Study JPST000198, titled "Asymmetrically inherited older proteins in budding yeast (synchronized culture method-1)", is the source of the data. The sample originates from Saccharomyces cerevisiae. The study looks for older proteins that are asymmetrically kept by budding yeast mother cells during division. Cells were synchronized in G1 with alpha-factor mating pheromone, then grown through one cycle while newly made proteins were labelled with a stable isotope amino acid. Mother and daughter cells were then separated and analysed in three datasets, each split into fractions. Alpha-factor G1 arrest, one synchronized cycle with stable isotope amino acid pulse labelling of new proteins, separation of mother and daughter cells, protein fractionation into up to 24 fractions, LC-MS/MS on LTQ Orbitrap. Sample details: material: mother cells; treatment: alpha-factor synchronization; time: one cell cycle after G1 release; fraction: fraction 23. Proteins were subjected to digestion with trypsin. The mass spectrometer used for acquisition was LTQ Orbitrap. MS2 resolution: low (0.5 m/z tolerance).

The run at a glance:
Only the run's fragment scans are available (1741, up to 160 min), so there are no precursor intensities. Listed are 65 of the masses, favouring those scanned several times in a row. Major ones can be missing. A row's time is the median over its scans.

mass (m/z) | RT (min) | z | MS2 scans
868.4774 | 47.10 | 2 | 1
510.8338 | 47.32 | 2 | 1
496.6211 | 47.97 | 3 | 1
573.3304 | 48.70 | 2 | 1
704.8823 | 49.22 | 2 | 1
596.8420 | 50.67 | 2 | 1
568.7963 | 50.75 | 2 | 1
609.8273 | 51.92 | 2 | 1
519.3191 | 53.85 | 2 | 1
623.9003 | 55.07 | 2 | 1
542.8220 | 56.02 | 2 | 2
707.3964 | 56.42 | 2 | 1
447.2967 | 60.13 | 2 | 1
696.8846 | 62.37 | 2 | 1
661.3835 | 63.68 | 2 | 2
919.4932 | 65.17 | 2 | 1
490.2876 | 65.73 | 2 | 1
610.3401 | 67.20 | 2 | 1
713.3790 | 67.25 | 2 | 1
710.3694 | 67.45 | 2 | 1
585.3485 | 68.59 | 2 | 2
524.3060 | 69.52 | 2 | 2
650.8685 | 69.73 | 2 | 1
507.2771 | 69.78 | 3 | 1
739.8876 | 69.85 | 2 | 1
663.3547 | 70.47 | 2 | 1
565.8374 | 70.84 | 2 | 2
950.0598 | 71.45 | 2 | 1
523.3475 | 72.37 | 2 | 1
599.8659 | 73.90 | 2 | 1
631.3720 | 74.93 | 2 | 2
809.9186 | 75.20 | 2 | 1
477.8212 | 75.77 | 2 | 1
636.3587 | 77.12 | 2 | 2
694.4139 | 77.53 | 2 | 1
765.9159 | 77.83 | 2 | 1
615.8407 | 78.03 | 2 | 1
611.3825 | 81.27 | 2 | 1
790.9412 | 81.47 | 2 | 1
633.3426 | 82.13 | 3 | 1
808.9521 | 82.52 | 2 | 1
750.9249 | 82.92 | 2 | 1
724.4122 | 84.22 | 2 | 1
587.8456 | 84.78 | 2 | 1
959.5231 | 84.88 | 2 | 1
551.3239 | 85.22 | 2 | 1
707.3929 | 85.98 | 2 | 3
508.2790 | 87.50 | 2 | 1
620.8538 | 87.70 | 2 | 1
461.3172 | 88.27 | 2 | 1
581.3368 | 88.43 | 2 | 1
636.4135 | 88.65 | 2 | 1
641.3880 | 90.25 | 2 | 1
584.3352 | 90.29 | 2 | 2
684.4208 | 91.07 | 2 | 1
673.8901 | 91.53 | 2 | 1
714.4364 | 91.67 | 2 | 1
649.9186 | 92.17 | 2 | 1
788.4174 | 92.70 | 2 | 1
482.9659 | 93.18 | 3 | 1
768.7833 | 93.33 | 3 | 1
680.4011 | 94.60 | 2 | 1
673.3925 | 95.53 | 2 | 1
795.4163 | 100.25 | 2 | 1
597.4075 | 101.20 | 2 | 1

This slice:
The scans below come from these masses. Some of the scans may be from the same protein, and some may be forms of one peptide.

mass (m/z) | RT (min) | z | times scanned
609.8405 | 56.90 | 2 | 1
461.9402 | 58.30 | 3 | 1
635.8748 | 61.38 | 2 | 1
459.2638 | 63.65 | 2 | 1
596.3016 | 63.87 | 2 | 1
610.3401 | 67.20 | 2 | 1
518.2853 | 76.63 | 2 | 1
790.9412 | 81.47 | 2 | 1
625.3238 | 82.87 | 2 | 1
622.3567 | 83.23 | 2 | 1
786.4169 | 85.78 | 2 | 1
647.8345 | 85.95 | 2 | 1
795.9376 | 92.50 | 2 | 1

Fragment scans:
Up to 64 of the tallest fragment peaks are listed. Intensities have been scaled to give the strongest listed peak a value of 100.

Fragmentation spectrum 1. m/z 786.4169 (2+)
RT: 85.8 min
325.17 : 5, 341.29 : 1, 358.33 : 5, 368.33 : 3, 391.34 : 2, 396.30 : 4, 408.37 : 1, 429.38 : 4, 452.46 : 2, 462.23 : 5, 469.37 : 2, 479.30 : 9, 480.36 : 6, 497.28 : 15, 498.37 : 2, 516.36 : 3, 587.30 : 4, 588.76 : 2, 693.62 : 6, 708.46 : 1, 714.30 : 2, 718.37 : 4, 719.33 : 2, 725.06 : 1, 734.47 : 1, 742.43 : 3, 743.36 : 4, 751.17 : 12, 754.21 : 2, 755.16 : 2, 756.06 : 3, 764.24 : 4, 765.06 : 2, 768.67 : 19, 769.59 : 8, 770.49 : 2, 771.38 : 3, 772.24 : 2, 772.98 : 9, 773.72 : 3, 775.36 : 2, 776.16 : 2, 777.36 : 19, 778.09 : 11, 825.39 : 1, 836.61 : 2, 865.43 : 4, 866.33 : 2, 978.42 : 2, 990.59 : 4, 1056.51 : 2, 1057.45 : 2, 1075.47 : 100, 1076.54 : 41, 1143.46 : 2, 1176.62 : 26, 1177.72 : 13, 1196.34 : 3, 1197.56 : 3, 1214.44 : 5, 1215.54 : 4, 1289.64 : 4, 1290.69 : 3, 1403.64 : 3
Suggested sequence: APNLTPLFMASAPNK
Confidence in the match: 99%
Marked peaks: 358.33 [y3] | 368.33 [a4] | 396.30 [b4] | 429.38 [y4] | 469.37 [a5] | 479.30 [b5-H2O] | 497.28 [b5] | 516.36 [y5] | 587.30 [y6] | 718.37 [y7] | 719.33 [y7 isotope] | 751.17 [y14++] | 777.36 [parent-H2O++] | 865.43 [y8] | 866.33 [y8 isotope] | 978.42 [y9] | 1056.51 [b10] | 1057.45 [y10-H2O] | 1075.47 [y10] | 1076.54 [y10 isotope] | 1143.46 [b11] | 1176.62 [y11] | 1177.72 [y11 isotope] | 1197.56 [b12-NH3] | 1214.44 [b12] | 1215.54 [b12 isotope] | 1289.64 [y12] | 1290.69 [y12 isotope] | 1403.64 [y13]

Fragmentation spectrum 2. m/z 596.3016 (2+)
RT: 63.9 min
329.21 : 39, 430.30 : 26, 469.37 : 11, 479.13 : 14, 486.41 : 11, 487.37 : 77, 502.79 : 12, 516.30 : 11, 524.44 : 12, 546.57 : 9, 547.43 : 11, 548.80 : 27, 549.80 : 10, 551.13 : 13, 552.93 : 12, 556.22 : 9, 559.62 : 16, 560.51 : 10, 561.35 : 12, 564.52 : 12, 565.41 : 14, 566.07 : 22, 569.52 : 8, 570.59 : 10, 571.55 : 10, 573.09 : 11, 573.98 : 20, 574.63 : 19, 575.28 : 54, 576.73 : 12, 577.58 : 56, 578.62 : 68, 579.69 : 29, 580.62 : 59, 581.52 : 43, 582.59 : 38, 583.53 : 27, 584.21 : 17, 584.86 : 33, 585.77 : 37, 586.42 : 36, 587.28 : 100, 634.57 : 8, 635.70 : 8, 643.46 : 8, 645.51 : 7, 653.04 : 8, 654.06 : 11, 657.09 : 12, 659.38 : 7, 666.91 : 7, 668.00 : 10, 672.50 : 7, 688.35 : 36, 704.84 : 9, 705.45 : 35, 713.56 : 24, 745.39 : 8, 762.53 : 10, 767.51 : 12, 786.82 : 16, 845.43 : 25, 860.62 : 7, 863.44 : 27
Suggested sequence: GC[+57.0215]NFIIGTPGR
Confidence in the match: 98%
Marked peaks: 329.21 [y3] | 430.30 [y4] | 487.37 [y5] | 587.28 [parent-H2O++] | 705.45 [b6] | 713.56 [y7] | 745.39 [b7-NH3] | 845.43 [b8-H2O] | 860.62 [y8] | 863.44 [b8]

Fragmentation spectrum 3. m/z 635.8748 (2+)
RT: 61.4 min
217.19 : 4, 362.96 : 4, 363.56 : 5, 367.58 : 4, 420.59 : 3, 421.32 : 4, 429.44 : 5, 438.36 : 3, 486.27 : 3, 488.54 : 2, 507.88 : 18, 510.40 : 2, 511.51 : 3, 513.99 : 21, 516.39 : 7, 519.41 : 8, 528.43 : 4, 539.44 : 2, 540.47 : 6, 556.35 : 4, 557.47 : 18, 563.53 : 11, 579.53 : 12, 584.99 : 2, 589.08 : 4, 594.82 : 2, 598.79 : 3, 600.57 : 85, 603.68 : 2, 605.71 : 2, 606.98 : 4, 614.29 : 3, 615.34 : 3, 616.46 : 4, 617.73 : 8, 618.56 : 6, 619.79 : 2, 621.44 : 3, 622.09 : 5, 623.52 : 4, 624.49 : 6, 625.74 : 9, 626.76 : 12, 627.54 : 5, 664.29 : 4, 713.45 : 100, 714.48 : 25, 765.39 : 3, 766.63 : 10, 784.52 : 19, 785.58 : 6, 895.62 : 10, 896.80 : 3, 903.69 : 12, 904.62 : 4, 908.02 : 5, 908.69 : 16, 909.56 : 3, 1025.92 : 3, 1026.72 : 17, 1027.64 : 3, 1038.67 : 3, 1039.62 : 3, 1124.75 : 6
Suggested sequence: IMMEQLR[+6.0201]PLK[+6.0201]
Confidence in the match: 99%
Marked peaks: 217.19 [a2] | 513.99 [y8++] | 579.53 [y9++] | 615.34 [b5-H2O] | 616.46 [b5-NH3] | 621.44 [y5-NH3] | 626.76 [parent-H2O++] | 766.63 [y6] | 895.62 [y7] | 896.80 [y7 isotope] | 908.69 [b7] | 909.56 [b7 isotope] | 1026.72 [y8] | 1027.64 [y8 isotope]

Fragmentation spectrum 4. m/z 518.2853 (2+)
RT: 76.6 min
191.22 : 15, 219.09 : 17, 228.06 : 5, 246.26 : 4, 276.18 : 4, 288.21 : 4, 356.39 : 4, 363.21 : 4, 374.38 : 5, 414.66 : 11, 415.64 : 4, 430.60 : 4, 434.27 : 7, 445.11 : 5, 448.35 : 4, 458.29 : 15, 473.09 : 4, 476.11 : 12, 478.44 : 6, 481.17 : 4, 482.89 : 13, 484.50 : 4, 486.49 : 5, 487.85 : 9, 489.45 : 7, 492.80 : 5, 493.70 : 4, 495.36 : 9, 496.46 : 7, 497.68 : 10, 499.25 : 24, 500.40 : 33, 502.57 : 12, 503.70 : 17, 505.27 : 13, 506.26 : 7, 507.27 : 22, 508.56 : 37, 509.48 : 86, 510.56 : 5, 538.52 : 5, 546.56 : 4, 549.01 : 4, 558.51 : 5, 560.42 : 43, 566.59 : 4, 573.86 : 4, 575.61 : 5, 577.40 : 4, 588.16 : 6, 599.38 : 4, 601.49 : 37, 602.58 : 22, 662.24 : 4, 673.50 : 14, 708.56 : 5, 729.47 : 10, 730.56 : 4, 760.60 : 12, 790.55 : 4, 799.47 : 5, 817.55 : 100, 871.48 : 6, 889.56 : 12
Suggested sequence: AFGSIWQVK
Confidence in the match: 99%
Marked peaks: 191.22 [a2] | 219.09 [b2] | 246.26 [y2] | 276.18 [b3] | 356.39 [y3-H2O] | 363.21 [b4] | 374.38 [y3] | 448.35 [a5] | 458.29 [b5-H2O] | 482.89 [y8++] | 509.48 [parent-H2O++] | 560.42 [y4] | 673.50 [y5] | 760.60 [y6] | 790.55 [b7] | 799.47 [y7-H2O] | 817.55 [y7] | 871.48 [b8-H2O] | 889.56 [b8]

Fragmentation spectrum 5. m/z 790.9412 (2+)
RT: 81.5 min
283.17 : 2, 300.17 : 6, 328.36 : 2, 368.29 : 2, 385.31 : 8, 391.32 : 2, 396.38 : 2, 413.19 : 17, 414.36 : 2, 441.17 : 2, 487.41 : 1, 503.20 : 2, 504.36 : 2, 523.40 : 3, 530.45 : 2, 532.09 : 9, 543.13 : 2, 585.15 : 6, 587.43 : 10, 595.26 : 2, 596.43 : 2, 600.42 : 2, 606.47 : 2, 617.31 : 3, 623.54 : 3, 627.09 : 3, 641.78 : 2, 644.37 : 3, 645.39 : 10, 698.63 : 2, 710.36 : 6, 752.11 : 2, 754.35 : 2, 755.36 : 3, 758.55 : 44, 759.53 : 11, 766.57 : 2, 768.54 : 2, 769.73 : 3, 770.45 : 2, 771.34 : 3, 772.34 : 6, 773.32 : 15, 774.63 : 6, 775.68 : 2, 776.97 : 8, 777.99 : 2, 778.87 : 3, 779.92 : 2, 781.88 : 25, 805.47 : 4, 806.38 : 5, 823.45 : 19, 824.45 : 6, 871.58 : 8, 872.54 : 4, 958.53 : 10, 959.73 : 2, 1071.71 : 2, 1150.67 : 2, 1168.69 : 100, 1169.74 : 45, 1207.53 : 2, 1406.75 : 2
Suggested sequence: GQNIPLSLPSSLAQR
Confidence in the match: 99%
Marked peaks: 283.17 [b3-NH3] | 300.17 [b3] | 385.31 [a4] | 413.19 [b4] | 414.36 [b4 isotope] | 644.37 [y6-NH3] | 698.63 [y13++] | 710.36 [b7] | 758.55 [y7] | 759.53 [y7 isotope] | 781.88 [parent-H2O++] | 805.47 [b8-H2O] | 806.38 [b8-NH3] | 823.45 [b8] | 824.45 [b8 isotope] | 871.58 [y8] | 872.54 [y8 isotope] | 958.53 [y9] | 1150.67 [y11-H2O] | 1168.69 [y11] | 1169.74 [y11 isotope] | 1406.75 [b14]

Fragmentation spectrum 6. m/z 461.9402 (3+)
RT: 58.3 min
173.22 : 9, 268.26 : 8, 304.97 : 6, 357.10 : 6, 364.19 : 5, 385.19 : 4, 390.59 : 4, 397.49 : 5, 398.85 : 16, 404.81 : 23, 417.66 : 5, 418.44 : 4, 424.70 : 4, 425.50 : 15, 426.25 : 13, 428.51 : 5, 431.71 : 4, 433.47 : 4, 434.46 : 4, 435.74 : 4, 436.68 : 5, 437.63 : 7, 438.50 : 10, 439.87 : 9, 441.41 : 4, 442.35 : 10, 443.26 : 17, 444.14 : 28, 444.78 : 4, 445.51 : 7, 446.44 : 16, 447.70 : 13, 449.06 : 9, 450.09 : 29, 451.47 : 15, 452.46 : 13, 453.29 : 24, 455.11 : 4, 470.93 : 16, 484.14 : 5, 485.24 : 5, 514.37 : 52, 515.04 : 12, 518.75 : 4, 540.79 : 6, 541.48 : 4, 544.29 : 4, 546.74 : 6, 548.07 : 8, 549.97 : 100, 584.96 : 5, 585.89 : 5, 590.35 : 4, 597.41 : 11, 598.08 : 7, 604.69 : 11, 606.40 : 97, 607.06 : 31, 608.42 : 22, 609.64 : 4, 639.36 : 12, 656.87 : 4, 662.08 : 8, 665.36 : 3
Suggested sequence: no peptide assigned

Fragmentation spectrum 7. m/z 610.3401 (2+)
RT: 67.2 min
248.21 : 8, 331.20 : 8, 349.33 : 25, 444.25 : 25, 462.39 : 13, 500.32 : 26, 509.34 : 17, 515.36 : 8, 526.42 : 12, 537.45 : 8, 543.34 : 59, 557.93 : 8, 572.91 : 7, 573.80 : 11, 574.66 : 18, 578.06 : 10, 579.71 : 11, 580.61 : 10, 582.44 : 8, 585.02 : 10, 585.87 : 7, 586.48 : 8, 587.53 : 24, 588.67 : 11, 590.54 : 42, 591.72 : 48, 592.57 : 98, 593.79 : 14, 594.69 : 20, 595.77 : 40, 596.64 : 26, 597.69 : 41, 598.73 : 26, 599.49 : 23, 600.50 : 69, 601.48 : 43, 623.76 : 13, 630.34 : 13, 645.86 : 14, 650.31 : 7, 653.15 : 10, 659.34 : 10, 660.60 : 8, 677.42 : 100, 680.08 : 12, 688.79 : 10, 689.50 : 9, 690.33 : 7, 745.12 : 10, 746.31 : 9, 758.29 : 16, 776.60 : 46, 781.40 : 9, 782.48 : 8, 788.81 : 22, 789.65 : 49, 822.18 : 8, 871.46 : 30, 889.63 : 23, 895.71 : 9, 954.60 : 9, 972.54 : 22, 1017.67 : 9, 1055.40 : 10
Suggested sequence: AMQLVSQLTTK
Confidence in the match: 99%
Marked peaks: 248.21 [y2] | 349.33 [y3] | 444.25 [b4] | 462.39 [y4] | 509.34 [y9++] | 515.36 [a5] | 543.34 [b5] | 590.54 [y5] | 630.34 [b6] | 677.42 [y6] | 776.60 [y7] | 871.46 [b8] | 889.63 [y8] | 954.60 [b9-H2O] | 972.54 [b9] | 1017.67 [y9]

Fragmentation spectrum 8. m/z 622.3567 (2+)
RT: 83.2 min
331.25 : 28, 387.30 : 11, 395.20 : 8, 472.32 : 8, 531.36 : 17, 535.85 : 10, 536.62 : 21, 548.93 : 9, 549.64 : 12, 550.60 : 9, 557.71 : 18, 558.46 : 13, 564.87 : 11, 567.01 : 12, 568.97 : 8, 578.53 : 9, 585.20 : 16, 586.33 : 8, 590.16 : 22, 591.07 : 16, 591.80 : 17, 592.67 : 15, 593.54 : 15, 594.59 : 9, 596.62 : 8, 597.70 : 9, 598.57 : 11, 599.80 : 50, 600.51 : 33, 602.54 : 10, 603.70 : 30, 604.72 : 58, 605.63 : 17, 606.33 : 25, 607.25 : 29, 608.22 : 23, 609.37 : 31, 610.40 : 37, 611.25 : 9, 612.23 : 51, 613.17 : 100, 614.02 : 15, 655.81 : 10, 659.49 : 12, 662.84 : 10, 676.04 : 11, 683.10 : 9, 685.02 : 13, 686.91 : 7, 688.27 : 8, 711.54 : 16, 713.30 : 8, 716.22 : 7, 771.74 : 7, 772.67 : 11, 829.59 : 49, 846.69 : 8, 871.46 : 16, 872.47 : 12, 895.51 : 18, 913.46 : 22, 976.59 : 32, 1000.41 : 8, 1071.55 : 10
Suggested sequence: GPLFGLQSISPK
Confidence in the match: 99%
Marked peaks: 331.25 [y3] | 387.30 [a4] | 472.32 [b5] | 531.36 [y5] | 613.17 [parent-H2O++] | 659.49 [y6] | 829.59 [y8] | 895.51 [b9-H2O] | 913.46 [b9] | 976.59 [y9]

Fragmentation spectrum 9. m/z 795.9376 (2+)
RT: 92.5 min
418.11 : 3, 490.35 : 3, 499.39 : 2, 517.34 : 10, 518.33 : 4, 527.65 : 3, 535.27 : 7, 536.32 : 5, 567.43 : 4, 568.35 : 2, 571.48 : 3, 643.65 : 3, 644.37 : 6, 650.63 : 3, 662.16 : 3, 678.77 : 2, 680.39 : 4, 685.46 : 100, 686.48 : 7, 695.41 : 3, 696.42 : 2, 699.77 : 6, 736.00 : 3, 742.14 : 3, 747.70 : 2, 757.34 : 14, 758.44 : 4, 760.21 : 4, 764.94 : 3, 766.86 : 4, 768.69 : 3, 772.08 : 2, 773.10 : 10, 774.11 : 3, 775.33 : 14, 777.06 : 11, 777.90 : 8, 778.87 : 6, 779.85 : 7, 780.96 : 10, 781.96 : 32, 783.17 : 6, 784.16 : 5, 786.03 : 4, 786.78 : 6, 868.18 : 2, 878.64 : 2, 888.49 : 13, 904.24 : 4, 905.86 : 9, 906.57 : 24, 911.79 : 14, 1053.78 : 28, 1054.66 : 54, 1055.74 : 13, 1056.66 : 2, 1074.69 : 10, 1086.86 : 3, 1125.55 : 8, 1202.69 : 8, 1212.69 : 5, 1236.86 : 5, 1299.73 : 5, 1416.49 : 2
Suggested sequence: AMSVQYLLPNSVIR
Confidence in the match: 90%
Marked peaks: 499.39 [b5-H2O] | 517.34 [b5] | 518.33 [b5 isotope] | 571.48 [y5-NH3] | 680.39 [b6] | 685.46 [y6] | 686.48 [y6 isotope] | 775.33 [b7-H2O] | 888.49 [b8-H2O] | 906.57 [b8] | 911.79 [y8] | 1074.69 [y9] | 1202.69 [y10]

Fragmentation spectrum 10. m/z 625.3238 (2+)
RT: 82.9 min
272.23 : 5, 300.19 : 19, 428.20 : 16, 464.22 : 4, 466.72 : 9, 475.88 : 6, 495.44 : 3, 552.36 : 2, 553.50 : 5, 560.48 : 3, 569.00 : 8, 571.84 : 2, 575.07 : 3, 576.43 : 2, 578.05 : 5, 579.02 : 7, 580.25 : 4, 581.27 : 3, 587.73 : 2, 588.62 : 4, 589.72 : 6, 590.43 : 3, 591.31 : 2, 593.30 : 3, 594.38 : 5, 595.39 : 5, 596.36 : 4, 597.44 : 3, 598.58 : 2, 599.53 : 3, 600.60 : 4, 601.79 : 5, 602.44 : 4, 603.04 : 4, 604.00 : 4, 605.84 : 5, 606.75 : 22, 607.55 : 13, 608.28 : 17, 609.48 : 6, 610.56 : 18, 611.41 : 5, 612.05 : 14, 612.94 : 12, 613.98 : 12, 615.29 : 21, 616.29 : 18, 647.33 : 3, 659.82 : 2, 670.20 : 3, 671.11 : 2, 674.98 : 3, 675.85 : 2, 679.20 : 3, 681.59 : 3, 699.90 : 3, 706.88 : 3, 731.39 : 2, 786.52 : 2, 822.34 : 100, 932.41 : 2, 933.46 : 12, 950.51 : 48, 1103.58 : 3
Suggested sequence: IWQPNFSMVK
Confidence in the match: 99%
Marked peaks: 272.23 [a2] | 300.19 [b2] | 428.20 [b3] | 464.22 [y4] | 466.72 [y8-H2O++] | 593.30 [y5-H2O] | 594.38 [y5-NH3] | 786.52 [b6] | 822.34 [y7] | 932.41 [y8-H2O] | 933.46 [y8-NH3] | 950.51 [y8] | 1103.58 [b9]

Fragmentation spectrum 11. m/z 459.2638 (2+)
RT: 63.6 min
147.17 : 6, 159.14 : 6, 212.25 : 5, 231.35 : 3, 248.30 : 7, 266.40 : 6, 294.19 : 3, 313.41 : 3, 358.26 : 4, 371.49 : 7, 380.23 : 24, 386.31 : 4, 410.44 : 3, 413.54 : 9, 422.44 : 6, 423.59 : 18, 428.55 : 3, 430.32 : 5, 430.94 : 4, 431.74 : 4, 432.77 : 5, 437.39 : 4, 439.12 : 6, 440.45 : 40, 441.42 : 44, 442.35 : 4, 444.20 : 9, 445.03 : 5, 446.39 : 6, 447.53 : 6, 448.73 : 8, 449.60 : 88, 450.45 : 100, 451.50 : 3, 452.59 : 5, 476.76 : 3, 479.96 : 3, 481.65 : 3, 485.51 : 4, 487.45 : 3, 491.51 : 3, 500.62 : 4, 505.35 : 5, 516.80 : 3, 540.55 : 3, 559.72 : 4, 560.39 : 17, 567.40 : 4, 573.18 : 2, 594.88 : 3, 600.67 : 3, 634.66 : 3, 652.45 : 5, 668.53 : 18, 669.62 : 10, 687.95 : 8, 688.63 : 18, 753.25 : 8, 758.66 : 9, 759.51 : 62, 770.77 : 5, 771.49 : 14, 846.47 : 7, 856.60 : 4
Suggested sequence: ASKAYLHK
Confidence in the match: 50%
Also possible: anything else (confidence 50%)
Marked peaks: 147.17 [y1] | 159.14 [b2] | 358.26 [b4] | 380.23 [y6++ or y3-NH3] | 450.45 [parent-H2O++] | 560.39 [y4] | 759.51 [y6] | 771.49 [b7] | 846.47 [y7]

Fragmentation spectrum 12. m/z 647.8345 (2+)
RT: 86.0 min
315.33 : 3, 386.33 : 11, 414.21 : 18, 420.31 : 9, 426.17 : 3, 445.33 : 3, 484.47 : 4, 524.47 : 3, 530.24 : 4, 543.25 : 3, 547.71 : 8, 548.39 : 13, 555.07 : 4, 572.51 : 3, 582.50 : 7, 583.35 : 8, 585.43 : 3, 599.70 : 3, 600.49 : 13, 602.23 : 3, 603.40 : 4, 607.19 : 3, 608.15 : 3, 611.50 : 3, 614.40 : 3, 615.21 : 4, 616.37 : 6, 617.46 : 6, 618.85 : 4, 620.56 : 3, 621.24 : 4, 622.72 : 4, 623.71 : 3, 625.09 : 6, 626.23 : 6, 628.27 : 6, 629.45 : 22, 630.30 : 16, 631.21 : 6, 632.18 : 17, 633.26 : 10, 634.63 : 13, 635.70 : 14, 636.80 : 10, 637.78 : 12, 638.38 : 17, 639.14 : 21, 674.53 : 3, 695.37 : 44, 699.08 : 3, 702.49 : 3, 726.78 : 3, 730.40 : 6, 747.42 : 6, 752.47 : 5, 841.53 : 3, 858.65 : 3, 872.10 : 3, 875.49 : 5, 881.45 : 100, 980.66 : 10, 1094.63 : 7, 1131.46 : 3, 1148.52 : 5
Suggested sequence: LSNVWFQC[+57.0215]LK
Confidence in the match: 99%
Marked peaks: 315.33 [b3] | 386.33 [a4] | 414.21 [b4] | 420.31 [y3] | 548.39 [y4] | 583.35 [b5-NH3] | 600.49 [b5] | 639.14 [parent-H2O++] | 695.37 [y5] | 730.40 [b6-NH3] | 747.42 [b6] | 875.49 [b7] | 881.45 [y6] | 980.66 [y7] | 1094.63 [y8] | 1148.52 [b9]

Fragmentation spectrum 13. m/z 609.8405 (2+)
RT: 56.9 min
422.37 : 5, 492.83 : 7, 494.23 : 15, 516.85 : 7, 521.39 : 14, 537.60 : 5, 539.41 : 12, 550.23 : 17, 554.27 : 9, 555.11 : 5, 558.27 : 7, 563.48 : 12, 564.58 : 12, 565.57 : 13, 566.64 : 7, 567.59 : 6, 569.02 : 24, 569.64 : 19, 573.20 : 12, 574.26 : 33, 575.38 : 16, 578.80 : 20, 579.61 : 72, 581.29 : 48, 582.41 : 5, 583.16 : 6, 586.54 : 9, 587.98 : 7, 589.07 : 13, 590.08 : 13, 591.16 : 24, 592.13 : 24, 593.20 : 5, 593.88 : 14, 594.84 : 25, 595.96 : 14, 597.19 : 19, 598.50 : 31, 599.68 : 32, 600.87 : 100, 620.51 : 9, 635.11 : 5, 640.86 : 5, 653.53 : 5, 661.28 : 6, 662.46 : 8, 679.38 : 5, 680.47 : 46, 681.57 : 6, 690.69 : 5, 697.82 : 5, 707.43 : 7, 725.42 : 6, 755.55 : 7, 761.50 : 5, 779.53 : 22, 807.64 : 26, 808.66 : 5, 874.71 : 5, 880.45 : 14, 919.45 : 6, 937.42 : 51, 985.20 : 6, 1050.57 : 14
Suggested sequence: APIGTVVSPYSK
Confidence in the match: 99%
Marked peaks: 422.37 [b5-H2O] | 494.23 [y4] | 521.39 [b6-H2O] | 539.41 [b6] | 574.26 [y11++] | 581.29 [y5] | 582.41 [y5 isotope] | 600.87 [parent-H2O++] | 680.47 [y6] | 681.57 [y6 isotope] | 707.43 [b8-H2O] | 725.42 [b8] | 761.50 [y7-H2O] | 779.53 [y7] | 880.45 [y8] | 919.45 [y9-H2O] | 937.42 [y9] | 1050.57 [y10]

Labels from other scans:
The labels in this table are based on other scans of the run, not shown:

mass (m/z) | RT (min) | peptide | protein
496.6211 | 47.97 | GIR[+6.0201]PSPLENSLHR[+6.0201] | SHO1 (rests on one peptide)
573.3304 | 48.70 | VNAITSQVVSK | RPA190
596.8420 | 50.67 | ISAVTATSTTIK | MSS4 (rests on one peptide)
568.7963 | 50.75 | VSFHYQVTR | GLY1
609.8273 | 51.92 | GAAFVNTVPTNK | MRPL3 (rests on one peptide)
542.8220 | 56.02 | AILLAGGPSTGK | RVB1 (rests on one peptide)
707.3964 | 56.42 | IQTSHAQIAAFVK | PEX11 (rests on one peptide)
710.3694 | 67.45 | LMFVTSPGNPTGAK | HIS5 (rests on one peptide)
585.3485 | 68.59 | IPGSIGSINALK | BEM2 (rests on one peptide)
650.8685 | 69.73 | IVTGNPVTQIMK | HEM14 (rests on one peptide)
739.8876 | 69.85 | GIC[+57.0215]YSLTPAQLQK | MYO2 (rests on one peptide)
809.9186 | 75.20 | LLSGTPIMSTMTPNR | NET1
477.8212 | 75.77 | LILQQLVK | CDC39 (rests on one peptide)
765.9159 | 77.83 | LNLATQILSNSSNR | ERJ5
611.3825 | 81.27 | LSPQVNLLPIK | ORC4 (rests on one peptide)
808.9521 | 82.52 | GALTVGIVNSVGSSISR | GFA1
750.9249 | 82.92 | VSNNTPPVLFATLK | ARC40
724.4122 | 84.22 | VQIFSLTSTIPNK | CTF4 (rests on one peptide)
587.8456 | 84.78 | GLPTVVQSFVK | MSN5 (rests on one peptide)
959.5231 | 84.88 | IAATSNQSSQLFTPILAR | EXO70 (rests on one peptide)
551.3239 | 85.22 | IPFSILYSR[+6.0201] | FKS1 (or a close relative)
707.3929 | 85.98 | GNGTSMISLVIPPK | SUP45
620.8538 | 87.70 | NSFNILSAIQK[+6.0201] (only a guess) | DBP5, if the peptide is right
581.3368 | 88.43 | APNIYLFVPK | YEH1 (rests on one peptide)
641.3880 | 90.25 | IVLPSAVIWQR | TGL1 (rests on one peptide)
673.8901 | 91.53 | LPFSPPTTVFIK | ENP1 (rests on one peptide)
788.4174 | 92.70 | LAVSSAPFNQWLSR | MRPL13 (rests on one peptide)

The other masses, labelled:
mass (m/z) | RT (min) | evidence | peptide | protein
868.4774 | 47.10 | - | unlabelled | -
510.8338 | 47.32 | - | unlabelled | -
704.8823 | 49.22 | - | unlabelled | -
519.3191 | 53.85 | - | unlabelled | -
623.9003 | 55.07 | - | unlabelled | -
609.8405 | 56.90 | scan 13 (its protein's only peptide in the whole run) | APIGTVVSPYSK | SMY2 (rests on one peptide)
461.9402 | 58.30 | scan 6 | unlabelled | -
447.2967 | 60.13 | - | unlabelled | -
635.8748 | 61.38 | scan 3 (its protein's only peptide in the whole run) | IMMEQLR[+6.0201]PLK[+6.0201] | GCN20 (rests on one peptide)
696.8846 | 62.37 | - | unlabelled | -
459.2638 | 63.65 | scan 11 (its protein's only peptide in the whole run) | ASKAYLHK (only a guess) | KIN2, if the peptide is right (rests on one peptide)
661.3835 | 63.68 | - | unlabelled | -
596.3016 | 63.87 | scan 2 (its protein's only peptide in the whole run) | GC[+57.0215]NFIIGTPGR | DBP7 (rests on one peptide)
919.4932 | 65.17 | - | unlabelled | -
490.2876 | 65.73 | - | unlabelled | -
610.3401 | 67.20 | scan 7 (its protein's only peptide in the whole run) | AMQLVSQLTTK | BTS1 (rests on one peptide)
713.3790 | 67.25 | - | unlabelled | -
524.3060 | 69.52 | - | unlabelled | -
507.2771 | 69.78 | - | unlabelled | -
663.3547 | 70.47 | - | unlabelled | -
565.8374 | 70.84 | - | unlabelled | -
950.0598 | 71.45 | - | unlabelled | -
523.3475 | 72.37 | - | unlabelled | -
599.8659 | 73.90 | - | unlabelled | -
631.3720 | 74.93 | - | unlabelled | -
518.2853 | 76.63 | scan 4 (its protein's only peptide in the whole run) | AFGSIWQVK | MED7 (rests on one peptide)
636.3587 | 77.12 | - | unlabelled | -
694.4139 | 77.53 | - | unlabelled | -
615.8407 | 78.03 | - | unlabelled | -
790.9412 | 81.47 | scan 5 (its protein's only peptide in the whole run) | GQNIPLSLPSSLAQR | SLM2 (rests on one peptide)
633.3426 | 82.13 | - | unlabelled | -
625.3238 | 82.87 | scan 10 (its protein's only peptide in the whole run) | IWQPNFSMVK | PFS2 (rests on one peptide)
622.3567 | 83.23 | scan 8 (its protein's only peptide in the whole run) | GPLFGLQSISPK | FMP27 (rests on one peptide)
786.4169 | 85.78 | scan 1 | APNLTPLFMASAPNK | BPL1
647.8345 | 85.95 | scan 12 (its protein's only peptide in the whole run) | LSNVWFQC[+57.0215]LK | LOS1 (rests on one peptide)
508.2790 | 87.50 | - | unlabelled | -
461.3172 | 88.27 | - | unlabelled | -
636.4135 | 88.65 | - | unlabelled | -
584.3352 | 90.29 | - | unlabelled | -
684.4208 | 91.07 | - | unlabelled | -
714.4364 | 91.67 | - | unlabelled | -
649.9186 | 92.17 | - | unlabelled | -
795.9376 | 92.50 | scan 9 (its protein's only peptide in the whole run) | AMSVQYLLPNSVIR | NMA1 (rests on one peptide)
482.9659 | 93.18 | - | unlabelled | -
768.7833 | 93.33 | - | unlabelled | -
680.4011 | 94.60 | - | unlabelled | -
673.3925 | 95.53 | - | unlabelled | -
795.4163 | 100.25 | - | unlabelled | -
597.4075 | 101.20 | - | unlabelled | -